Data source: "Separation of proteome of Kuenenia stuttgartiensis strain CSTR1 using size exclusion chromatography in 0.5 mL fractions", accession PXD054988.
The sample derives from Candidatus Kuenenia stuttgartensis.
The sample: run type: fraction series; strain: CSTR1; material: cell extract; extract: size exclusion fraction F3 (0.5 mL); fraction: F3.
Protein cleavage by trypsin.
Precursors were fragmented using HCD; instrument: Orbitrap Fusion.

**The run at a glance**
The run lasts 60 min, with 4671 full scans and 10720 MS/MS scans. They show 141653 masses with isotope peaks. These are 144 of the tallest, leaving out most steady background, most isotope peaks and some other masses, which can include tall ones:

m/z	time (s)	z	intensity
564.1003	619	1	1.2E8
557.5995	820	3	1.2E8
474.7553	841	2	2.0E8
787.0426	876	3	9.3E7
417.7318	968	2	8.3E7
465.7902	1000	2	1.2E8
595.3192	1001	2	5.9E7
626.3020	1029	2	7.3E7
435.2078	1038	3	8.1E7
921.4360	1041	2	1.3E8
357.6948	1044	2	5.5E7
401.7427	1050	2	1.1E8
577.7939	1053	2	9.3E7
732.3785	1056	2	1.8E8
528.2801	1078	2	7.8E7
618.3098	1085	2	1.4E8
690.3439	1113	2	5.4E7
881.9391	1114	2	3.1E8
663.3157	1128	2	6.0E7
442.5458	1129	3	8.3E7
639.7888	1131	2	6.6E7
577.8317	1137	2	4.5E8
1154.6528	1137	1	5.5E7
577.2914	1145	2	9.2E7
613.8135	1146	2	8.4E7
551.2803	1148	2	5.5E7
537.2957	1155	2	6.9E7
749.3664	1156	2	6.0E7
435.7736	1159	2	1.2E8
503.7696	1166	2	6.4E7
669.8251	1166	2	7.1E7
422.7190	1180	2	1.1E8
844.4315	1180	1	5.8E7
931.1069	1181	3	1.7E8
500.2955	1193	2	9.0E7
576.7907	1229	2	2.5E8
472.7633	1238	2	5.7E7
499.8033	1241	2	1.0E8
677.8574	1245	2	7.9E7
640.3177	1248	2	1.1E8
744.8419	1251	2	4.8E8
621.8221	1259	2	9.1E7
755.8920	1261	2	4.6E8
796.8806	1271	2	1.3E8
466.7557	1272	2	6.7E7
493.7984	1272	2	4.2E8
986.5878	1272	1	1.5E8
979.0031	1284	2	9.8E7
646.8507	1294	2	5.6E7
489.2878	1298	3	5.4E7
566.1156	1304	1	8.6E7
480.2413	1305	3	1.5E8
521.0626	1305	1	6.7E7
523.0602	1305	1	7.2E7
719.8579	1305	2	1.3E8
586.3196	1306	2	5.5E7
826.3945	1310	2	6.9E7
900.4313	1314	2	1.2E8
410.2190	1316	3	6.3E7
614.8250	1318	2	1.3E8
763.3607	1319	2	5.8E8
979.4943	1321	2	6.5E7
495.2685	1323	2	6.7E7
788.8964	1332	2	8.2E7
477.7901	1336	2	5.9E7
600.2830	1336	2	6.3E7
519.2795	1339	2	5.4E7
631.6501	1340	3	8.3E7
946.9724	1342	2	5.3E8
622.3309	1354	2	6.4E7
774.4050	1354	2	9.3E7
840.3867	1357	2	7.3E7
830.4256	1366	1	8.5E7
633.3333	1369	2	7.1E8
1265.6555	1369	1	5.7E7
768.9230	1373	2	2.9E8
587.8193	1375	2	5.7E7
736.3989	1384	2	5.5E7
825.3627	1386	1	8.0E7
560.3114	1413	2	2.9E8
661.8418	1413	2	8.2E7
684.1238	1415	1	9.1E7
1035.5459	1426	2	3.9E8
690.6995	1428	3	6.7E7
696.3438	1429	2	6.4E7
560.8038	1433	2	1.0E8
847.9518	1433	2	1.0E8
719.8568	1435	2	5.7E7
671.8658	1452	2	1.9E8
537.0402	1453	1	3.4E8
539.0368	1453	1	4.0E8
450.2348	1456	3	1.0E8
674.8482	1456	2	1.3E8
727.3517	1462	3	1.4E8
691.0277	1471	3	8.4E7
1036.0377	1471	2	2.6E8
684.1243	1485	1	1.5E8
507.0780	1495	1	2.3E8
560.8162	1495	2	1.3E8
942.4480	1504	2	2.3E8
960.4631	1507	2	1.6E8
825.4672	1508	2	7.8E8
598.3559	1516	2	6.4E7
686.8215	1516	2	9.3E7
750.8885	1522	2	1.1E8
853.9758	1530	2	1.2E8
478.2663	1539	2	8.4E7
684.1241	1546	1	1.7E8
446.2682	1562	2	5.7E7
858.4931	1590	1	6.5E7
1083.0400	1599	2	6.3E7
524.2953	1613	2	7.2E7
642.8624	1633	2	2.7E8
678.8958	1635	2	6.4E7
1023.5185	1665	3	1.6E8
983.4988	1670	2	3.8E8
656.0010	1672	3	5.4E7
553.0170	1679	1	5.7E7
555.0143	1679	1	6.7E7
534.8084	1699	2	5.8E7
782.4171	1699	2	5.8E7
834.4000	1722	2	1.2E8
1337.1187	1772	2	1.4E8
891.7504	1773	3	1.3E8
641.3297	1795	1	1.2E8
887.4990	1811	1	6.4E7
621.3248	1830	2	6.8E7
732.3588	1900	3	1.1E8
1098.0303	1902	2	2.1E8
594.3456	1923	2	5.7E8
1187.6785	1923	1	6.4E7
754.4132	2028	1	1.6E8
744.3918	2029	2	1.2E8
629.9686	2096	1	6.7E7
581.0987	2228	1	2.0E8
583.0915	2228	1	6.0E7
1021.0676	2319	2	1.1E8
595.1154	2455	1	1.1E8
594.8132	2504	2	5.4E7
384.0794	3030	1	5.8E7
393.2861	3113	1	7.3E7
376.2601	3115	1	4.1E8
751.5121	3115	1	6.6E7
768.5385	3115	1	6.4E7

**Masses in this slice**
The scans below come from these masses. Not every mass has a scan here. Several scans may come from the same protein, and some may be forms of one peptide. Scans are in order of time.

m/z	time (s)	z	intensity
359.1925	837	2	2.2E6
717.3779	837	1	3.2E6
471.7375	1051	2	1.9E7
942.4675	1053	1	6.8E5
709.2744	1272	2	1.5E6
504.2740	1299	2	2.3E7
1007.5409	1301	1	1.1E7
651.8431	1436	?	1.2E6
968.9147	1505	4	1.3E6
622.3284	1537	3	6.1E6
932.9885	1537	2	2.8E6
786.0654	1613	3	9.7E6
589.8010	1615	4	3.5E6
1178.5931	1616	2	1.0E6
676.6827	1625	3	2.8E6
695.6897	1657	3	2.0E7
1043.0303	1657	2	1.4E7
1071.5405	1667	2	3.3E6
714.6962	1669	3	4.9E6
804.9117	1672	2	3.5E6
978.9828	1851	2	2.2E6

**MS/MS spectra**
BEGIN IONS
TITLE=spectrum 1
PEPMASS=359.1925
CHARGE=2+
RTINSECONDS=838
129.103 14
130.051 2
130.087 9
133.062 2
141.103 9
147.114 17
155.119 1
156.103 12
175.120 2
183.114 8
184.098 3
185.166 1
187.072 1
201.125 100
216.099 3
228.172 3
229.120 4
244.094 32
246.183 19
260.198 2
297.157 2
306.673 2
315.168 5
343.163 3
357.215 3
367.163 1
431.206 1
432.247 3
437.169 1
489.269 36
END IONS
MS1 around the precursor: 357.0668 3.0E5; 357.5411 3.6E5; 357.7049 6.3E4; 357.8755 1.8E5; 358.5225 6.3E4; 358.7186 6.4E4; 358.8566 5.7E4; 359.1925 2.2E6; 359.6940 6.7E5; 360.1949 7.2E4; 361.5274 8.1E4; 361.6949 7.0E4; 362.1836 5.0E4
Matches:
- DIGGEVK, probability 99%
Protein: Glutamate synthase (NADPH) large chain (KsCSTR_24380, Q1Q3W5, Kuenenia stuttgartiensis)
Marked peaks:
- y1-18, 129.103
- y1-17, 130.087
- y1, 147.114
- internal GE, 187.072
- a2, 201.125
- y2-18, 228.172
- b2, 229.120
- internal GGE, 244.094
- y2, 246.183
- a4, 315.168
- b4, 343.163
- y3-18, 357.215
- y4, 432.247
- y5, 489.269

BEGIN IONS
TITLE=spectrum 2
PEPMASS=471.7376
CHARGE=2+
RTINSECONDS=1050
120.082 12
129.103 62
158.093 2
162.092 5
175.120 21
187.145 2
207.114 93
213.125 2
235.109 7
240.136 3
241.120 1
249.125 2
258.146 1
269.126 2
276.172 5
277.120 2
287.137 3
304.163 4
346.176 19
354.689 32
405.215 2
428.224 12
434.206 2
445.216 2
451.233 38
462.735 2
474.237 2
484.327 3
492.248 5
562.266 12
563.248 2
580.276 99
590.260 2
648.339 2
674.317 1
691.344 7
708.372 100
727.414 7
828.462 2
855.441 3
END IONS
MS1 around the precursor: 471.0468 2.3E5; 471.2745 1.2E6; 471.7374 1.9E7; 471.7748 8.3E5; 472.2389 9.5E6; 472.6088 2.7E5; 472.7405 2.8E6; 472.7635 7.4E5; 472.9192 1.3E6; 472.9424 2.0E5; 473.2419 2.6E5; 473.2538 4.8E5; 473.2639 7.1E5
Matches:
- SFKEFER, probability 99%
Protein: Glutamate synthase (NADPH) large chain (KsCSTR_24380, Q1Q3W5, Kuenenia stuttgartiensis)
Marked peaks:
- F immonium, 120.082
- y1-17, 158.093
- y1, 175.120
- a2, 207.114
- b2, 235.109
- internal KE-18, 240.136
- internal EF-28, 249.125
- internal KE, 258.146
- internal FK, 276.172
- internal EF, 277.120
- y2-17, 287.137
- y2, 304.163
- b3-17, 346.176
- y5^2+, 354.689
- internal FKE, 405.215
- y6^2+, 428.224
- y3-17, 434.206
- y3, 451.233
- precursor-18^2+, 462.735
- b4-18, 474.237
- b4, 492.248
- y4-18, 562.266
- y4-17, 563.248
- y4, 580.276
- y5-17, 691.344
- y5, 708.372
- y6, 855.441

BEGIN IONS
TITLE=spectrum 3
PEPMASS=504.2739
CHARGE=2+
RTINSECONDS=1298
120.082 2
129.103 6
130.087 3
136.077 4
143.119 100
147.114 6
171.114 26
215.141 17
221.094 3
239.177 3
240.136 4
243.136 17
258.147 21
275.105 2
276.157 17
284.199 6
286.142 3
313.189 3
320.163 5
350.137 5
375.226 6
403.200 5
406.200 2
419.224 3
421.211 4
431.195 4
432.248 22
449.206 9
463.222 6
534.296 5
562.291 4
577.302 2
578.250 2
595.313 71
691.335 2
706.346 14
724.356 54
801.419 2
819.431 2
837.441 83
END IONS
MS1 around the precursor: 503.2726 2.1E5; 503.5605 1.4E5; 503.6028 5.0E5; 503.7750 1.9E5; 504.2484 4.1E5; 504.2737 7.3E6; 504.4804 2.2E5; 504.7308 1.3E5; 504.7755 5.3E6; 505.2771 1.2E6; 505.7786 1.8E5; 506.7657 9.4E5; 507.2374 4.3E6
Matches:
- GILEYGVEK, probability 99%
Protein: Glutamate synthase (NADPH) large chain (KsCSTR_24380, Q1Q3W5, Kuenenia stuttgartiensis)
Marked peaks:
- y1-18, 129.103
- y1-17, 130.087
- Y immonium, 136.077
- a2, 143.119
- y1, 147.114
- b2, 171.114
- internal LE-28, 215.141
- internal YG, 221.094
- internal LE, 243.136
- y2-18, 258.147
- y2, 276.157
- b3, 284.199
- internal GVE, 286.142
- internal YGV, 320.163
- internal EYG, 350.137
- y3, 375.226
- internal LEY, 406.200
- y7^2+, 419.224
- y4, 432.248
- internal EYGV, 449.206
- internal LEYG, 463.222
- y5-18, 577.302
- y5, 595.313
- y6-18, 706.346
- y6, 724.356
- y7-18, 819.431
- y7, 837.441

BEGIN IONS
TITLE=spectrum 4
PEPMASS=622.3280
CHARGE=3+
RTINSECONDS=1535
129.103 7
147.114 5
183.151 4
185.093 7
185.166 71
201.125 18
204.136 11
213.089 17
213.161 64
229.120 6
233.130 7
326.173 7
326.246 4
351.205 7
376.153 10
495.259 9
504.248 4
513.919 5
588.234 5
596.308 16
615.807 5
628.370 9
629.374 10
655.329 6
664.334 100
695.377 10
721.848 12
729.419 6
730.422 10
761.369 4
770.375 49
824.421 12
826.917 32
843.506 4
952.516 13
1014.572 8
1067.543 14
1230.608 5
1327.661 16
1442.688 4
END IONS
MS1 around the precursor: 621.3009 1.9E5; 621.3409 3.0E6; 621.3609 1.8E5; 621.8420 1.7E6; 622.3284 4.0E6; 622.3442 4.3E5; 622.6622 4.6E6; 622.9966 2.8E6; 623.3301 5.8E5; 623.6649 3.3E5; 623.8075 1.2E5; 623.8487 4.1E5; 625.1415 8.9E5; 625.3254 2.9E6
Matches:
- IVLPDPYDKEVTGSFGK, probability 99%
Protein: Glutamate synthase (NADPH) large chain (KsCSTR_24380, Q1Q3W5, Kuenenia stuttgartiensis)
Marked peaks:
- y1-18, 129.103
- y1, 147.114
- internal PD-28, 185.093
- a2, 185.166
- internal VT, 201.125
- y2, 204.136
- internal PD, 213.089
- b2, 213.161
- internal EV, 229.120
- internal LPD, 326.173
- b3, 326.246
- y3, 351.205
- internal DPY, 376.153
- y5, 495.259
- internal PYDK, 504.248
- y14^3+, 513.919
- internal PDPYD, 588.234
- y6, 596.308
- y11^2+, 615.807
- y12-18^2+, 655.329
- y12^2+, 664.334
- y7, 695.377
- y13^2+, 721.848
- y14-18^2+, 761.369
- y14^2+, 770.375
- y8, 824.421
- y15^2+, 826.917
- y9, 952.516
- y10, 1067.543
- y11, 1230.608
- y12, 1327.661
- y13, 1442.688

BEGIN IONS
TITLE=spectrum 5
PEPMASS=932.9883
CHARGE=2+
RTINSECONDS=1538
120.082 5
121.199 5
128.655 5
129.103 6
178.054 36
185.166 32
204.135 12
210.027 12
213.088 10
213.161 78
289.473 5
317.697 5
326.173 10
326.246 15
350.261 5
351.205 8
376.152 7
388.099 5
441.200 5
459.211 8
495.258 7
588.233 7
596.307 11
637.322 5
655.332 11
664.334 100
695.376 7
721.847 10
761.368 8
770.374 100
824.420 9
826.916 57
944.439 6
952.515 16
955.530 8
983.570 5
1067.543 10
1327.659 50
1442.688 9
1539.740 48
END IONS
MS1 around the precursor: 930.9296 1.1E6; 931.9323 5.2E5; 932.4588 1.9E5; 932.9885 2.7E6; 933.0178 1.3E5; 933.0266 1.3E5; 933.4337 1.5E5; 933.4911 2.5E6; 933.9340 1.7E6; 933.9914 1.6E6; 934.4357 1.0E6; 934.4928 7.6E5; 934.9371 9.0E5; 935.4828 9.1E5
The same neutral mass as scan 4, at another charge and at about the same time. The peaks in common include scan 4's y9, y10, y12, y12^2+, y13, y13^2+, y14^2+ and y15^2+.
Matches:
- IVLPDPYDKEVTGSFGK, probability 99%
Protein: Glutamate synthase (NADPH) large chain (KsCSTR_24380, Q1Q3W5, Kuenenia stuttgartiensis)
Marked peaks:
- F immonium, 120.082
- y1-18, 129.103
- a2, 185.166
- y2, 204.135
- internal PD, 213.088
- b2, 213.161
- internal LPD, 326.173
- b3, 326.246
- y3, 351.205
- internal DPY, 376.152
- y5, 495.258
- internal PDPYD, 588.233
- y6, 596.307
- y12-18^2+, 655.332
- y12^2+, 664.334
- y7, 695.376
- y13^2+, 721.847
- y14-18^2+, 761.368
- y14^2+, 770.374
- y8, 824.420
- y15^2+, 826.916
- y9, 952.515
- y10, 1067.543
- y12, 1327.659
- y13, 1442.688
- y14, 1539.740

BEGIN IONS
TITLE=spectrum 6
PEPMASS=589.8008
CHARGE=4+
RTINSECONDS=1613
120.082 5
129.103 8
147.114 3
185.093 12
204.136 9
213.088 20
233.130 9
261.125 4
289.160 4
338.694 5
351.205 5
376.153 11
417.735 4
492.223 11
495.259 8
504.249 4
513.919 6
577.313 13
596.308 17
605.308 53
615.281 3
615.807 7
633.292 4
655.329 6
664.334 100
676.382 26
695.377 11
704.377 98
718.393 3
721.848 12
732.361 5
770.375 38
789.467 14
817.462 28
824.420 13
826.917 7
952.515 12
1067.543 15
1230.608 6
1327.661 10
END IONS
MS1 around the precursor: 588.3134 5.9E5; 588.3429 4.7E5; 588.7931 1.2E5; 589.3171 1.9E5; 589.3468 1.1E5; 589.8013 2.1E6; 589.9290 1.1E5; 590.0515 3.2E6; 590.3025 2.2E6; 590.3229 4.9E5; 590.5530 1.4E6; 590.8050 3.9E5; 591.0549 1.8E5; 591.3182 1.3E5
Relative to scan 4, this peptide measures about 491.21 Da heavier. Recurring here: scan 4's y11, y11^2+, y12, y12^2+, y13^2+, y14^2+, y14^3+ and y15^2+. Shifted by that mass: that scan's b2 to 704.377 (b6 here), b3 to 817.462 (b7 here).
Matches:
- DRGYIVLPDPYDKEVTGSFGK, probability 99%
Protein: Glutamate synthase (NADPH) large chain (KsCSTR_24380, Q1Q3W5, Kuenenia stuttgartiensis)
Marked peaks:
- F immonium, 120.082
- y1-18, 129.103
- y1, 147.114
- internal PD-28, 185.093
- y2, 204.136
- internal PD, 213.088
- internal PY-28, 233.130
- internal PY, 261.125
- y3, 351.205
- internal DPY, 376.153
- b4, 492.223
- y5, 495.259
- internal PYDK, 504.249
- y14^3+, 513.919
- a5, 577.313
- y6, 596.308
- b5, 605.308
- y11^2+, 615.807
- internal PYDKE, 633.292
- y12-18^2+, 655.329
- y12^2+, 664.334
- a6, 676.382
- y7, 695.377
- b6, 704.377
- y13^2+, 721.848
- internal PYDKEV, 732.361
- y14^2+, 770.375
- a7, 789.467
- b7, 817.462
- y8, 824.420
- y15^2+, 826.917
- y9, 952.515
- y10, 1067.543
- y11, 1230.608
- y12, 1327.661

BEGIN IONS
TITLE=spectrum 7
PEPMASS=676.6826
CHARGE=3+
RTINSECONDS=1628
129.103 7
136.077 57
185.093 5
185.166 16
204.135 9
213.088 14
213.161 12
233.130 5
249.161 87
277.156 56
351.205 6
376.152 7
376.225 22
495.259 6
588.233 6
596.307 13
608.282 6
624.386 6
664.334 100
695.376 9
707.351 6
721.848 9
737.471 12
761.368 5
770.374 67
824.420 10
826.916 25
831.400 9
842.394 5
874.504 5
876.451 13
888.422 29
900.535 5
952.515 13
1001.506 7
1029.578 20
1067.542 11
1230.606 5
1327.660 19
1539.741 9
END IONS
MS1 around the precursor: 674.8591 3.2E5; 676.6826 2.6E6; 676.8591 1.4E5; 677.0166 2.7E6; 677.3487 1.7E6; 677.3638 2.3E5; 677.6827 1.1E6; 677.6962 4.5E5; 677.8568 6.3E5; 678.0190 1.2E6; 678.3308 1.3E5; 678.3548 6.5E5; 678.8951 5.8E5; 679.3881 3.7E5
Relative to scan 4, the neutral mass is about 163.06 Da heavier. Recurring here: scan 4's y9, y10, y11, y12, y12^2+, y13^2+, y14^2+ and y15^2+. Moved by the same mass: scan 4's b2 to 376.225 (b3 here).
Matches:
- YIVLPDPYDKEVTGSFGK, probability 99%
Protein: Glutamate synthase (NADPH) large chain (KsCSTR_24380, Q1Q3W5, Kuenenia stuttgartiensis)
Marked peaks:
- y1-18, 129.103
- Y immonium, 136.077
- internal PD-28, 185.093
- internal IV-28, 185.166
- y2, 204.135
- internal PD, 213.088
- internal IV, 213.161
- a2, 249.161
- b2, 277.156
- y3, 351.205
- internal DPY, 376.152
- b3, 376.225
- y5, 495.259
- internal PDPYD, 588.233
- y6, 596.307
- y12^2+, 664.334
- y7, 695.376
- y13^2+, 721.848
- y14-18^2+, 761.368
- y14^2+, 770.374
- y8, 824.420
- y15^2+, 826.916
- y16^2+, 876.451
- y9, 952.515
- y10, 1067.542
- y11, 1230.606
- y12, 1327.660
- y14, 1539.741

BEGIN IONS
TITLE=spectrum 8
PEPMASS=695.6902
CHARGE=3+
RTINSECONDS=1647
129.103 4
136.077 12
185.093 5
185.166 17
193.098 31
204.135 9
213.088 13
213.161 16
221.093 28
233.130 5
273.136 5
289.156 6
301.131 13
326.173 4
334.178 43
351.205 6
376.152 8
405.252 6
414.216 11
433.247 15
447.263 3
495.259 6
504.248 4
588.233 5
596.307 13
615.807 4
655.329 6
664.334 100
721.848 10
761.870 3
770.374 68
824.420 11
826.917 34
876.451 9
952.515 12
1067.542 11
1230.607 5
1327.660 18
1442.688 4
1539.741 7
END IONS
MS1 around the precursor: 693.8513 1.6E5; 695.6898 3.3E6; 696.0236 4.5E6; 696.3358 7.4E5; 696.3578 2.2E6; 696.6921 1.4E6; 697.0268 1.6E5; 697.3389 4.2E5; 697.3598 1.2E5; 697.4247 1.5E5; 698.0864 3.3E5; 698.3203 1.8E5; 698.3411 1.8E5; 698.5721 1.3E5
Against scan 7, this peptide measures about 57.02 Da heavier. Shared peaks include that scan's y11, y12, y12^2+, y13^2+, y14, y14^2+, y15^2+ and y16^2+. Shifted by that mass: that scan's b2 to 334.178 (b3 here), b3 to 433.247 (b4 here).
Matches:
- GYIVLPDPYDKEVTGSFGK, probability 99%
Protein: Glutamate synthase (NADPH) large chain (KsCSTR_24380, Q1Q3W5, Kuenenia stuttgartiensis)
Marked peaks:
- y1-18, 129.103
- Y immonium, 136.077
- internal PD-28, 185.093
- internal IV-28, 185.166
- a2, 193.098
- y2, 204.135
- internal PD, 213.088
- internal IV, 213.161
- b2, 221.093
- internal LPD, 326.173
- b3, 334.178
- y3, 351.205
- internal DPY, 376.152
- a4, 405.252
- b4, 433.247
- y5, 495.259
- internal PYDK, 504.248
- internal PDPYD, 588.233
- y6, 596.307
- y11^2+, 615.807
- y12-18^2+, 655.329
- y12^2+, 664.334
- y13^2+, 721.848
- y14^2+, 770.374
- y8, 824.420
- y15^2+, 826.917
- y16^2+, 876.451
- y9, 952.515
- y10, 1067.542
- y11, 1230.607
- y12, 1327.660
- y13, 1442.688
- y14, 1539.741

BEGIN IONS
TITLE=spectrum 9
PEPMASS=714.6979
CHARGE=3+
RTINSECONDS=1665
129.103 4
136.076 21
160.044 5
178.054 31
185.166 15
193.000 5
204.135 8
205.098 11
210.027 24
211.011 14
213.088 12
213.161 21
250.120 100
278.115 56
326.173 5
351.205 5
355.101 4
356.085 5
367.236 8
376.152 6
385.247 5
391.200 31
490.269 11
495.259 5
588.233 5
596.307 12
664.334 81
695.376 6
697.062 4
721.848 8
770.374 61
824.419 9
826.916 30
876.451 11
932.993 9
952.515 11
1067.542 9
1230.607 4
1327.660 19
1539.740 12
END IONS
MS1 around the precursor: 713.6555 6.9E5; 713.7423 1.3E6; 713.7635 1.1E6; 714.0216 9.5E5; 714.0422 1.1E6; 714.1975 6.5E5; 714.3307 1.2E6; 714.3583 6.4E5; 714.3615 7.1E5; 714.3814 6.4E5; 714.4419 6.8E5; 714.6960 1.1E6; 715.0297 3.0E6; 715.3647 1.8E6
Compared with scan 8, the neutral mass is about 57.02 Da heavier. The peaks in common include scan 8's y11, y12, y12^2+, y13^2+, y14, y14^2+, y15^2+ and y16^2+. Shifted by that mass: scan 8's b2 to 278.115, b3 to 391.200, b4 to 490.269.
Matches:
- [Carbamidomethyl]-GYIVLPDPYDKEVTGSFGK, probability 70%
Protein: Glutamate synthase (NADPH) large chain (KsCSTR_24380, Q1Q3W5, Kuenenia stuttgartiensis), if the peptide is right
Marked peaks:
- y1-18, 129.103
- Y immonium, 136.076
- internal IV-28, 185.166
- y2, 204.135
- internal FG, 205.098
- internal PD, 213.088
- internal IV, 213.161
- a2, 250.120
- b2, 278.115
- internal LPD, 326.173
- y3, 351.205
- internal DPY, 376.152
- b3, 391.200
- b4, 490.269
- y5, 495.259
- internal PDPYD, 588.233
- y6, 596.307
- y12^2+, 664.334
- y7, 695.376
- y13^2+, 721.848
- y14^2+, 770.374
- y8, 824.419
- y15^2+, 826.916
- y16^2+, 876.451
- y17^2+, 932.993
- y9, 952.515
- y10, 1067.542
- y11, 1230.607
- y12, 1327.660
- y14, 1539.740

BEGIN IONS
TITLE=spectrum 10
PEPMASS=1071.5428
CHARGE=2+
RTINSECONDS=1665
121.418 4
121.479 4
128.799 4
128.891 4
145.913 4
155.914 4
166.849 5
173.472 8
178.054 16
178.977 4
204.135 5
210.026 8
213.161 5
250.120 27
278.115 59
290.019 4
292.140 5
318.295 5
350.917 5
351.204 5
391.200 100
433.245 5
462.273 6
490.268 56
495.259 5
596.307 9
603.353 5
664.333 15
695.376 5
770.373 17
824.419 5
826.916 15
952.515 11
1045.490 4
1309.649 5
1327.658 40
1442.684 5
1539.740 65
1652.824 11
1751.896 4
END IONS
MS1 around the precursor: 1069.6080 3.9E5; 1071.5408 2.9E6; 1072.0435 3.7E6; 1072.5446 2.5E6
Compared with scan 8, the neutral mass is about 57.02 Da heavier. The peaks in common include that scan's y8, y9, y12, y12^2+, y13, y14, y14^2+ and y15^2+. Shifted by that mass: that scan's b2 to 278.115, b3 to 391.200, b4 to 490.268.
Matches:
- [Carbamidomethyl]-GYIVLPDPYDKEVTGSFGK, probability 75%
Protein: Glutamate synthase (NADPH) large chain (KsCSTR_24380, Q1Q3W5, Kuenenia stuttgartiensis), if the peptide is right
Marked peaks:
- y2, 204.135
- internal IV, 213.161
- a2, 250.120
- b2, 278.115
- y3, 351.204
- b3, 391.200
- a4, 462.273
- b4, 490.268
- y5, 495.259
- y6, 596.307
- b5, 603.353
- y12^2+, 664.333
- y7, 695.376
- y14^2+, 770.373
- y8, 824.419
- y15^2+, 826.916
- y9, 952.515
- y12-18, 1309.649
- y12, 1327.658
- y13, 1442.684
- y14, 1539.740
- y15, 1652.824
- y16, 1751.896

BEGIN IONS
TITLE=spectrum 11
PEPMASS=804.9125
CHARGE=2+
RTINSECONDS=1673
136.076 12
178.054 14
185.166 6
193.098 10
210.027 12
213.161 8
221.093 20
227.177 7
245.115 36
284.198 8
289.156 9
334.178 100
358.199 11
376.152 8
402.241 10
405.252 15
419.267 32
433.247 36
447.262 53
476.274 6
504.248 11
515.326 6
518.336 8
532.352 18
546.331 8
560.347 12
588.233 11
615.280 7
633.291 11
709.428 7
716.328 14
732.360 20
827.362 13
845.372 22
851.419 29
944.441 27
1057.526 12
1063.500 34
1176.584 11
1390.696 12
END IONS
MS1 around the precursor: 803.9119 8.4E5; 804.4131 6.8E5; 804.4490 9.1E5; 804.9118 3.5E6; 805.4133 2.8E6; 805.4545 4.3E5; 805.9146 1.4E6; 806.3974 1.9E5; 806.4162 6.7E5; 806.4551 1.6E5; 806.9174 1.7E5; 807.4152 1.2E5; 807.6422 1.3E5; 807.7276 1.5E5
Relative to scan 8, the neutral mass is about 476.24 Da lighter. The peaks in common include scan 8's b2, b3 and b4. Shifted by that mass: scan 8's y9 to 476.274 (y4 here), y12 to 851.419 (y7 here), y14 to 1063.500 (y9 here).
Matches:
- GYIVLPDPYDKEVT, probability 99%
Protein: Glutamate synthase (NADPH) large chain (KsCSTR_24380, Q1Q3W5, Kuenenia stuttgartiensis)
Marked peaks:
- Y immonium, 136.076
- a2, 193.098
- b2, 221.093
- b3, 334.178
- internal DPY, 376.152
- a4, 405.252
- b4, 433.247
- y4, 476.274
- internal PYDK, 504.248
- a5, 518.336
- b5, 546.331
- internal PDPYD, 588.233
- internal PYDKE, 633.291
- internal PDPYDK, 716.328
- internal PYDKEV, 732.360
- y7, 851.419
- y9, 1063.500
- y10, 1176.584
- b12, 1390.696

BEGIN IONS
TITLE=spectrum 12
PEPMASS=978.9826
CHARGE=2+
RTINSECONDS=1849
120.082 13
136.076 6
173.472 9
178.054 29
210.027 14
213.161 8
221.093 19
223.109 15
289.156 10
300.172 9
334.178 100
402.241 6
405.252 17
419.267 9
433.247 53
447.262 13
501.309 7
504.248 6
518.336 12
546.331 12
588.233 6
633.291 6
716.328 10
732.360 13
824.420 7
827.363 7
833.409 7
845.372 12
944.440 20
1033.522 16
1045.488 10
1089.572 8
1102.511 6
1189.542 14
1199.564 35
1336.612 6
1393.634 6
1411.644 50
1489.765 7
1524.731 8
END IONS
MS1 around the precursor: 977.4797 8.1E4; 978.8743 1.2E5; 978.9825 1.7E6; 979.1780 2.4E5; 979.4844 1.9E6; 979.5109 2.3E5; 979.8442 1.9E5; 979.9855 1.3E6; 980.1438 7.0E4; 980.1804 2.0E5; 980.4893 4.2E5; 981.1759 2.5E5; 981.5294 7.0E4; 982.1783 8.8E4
Compared with scan 8, the neutral mass is about 128.10 Da lighter. Shared peaks include scan 8's b2, b3 and b4. Moved by the same mass: that scan's y3 to 223.109 (y2 here), y9 to 824.420 (y8 here), y11 to 1102.511 (y10 here), y12 to 1199.564 (y11 here), y14 to 1411.644 (y13 here).
Matches:
- GYIVLPDPYDKEVTGSFG, probability 99%
Protein: Glutamate synthase (NADPH) large chain (KsCSTR_24380, Q1Q3W5, Kuenenia stuttgartiensis)
Marked peaks:
- F immonium, 120.082
- Y immonium, 136.076
- internal IV, 213.161
- b2, 221.093
- y2, 223.109
- b3, 334.178
- a4, 405.252
- b4, 433.247
- internal PYDK, 504.248
- a5, 518.336
- b5, 546.331
- internal PDPYD, 588.233
- internal PYDKE, 633.291
- internal PDPYDK, 716.328
- internal PYDKEV, 732.360
- y8, 824.420
- y10, 1102.511
- y11, 1199.564
- y13-18, 1393.634
- y13, 1411.644
- b13, 1489.765
- y14, 1524.731

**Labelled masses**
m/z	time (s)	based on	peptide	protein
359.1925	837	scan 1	DIGGEVK	Glutamate synthase (NADPH) large chain (Q1Q3W5)
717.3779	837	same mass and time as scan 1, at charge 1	DIGGEVK	Glutamate synthase (NADPH) large chain (Q1Q3W5)
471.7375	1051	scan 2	SFKEFER	Glutamate synthase (NADPH) large chain (Q1Q3W5)
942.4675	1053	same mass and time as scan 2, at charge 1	SFKEFER	Glutamate synthase (NADPH) large chain (Q1Q3W5)
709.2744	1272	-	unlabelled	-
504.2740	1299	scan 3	GILEYGVEK	Glutamate synthase (NADPH) large chain (Q1Q3W5)
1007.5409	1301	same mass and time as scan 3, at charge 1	GILEYGVEK	Glutamate synthase (NADPH) large chain (Q1Q3W5)
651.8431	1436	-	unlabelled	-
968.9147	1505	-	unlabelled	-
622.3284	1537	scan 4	IVLPDPYDKEVTGSFGK	Glutamate synthase (NADPH) large chain (Q1Q3W5)
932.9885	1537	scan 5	IVLPDPYDKEVTGSFGK	Glutamate synthase (NADPH) large chain (Q1Q3W5)
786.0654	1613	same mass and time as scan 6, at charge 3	DRGYIVLPDPYDKEVTGSFGK	Glutamate synthase (NADPH) large chain (Q1Q3W5)
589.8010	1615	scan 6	DRGYIVLPDPYDKEVTGSFGK	Glutamate synthase (NADPH) large chain (Q1Q3W5)
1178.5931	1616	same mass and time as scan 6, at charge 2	DRGYIVLPDPYDKEVTGSFGK	Glutamate synthase (NADPH) large chain (Q1Q3W5)
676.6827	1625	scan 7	YIVLPDPYDKEVTGSFGK	Glutamate synthase (NADPH) large chain (Q1Q3W5)
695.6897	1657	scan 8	GYIVLPDPYDKEVTGSFGK	Glutamate synthase (NADPH) large chain (Q1Q3W5)
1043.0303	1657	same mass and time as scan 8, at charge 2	GYIVLPDPYDKEVTGSFGK	Glutamate synthase (NADPH) large chain (Q1Q3W5)
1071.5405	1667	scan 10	[Carbamidomethyl]-GYIVLPDPYDKEVTGSFGK (uncertain)	Glutamate synthase (NADPH) large chain (Q1Q3W5), if the peptide is right
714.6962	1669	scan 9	[Carbamidomethyl]-GYIVLPDPYDKEVTGSFGK (uncertain)	Glutamate synthase (NADPH) large chain (Q1Q3W5), if the peptide is right
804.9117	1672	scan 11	GYIVLPDPYDKEVT	Glutamate synthase (NADPH) large chain (Q1Q3W5)
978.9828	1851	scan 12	GYIVLPDPYDKEVTGSFG	Glutamate synthase (NADPH) large chain (Q1Q3W5)

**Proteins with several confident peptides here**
- Scans 1, 2, 3, 4, 5, 6, 7, 8, 11 and 12: 9 peptides of Glutamate synthase (NADPH) large chain (KsCSTR_24380, Q1Q3W5, Kuenenia stuttgartiensis). These scans cover residues 203-211, 227-233 and 245-272 of its 579 residues. Scans 9 and 10 may belong here too.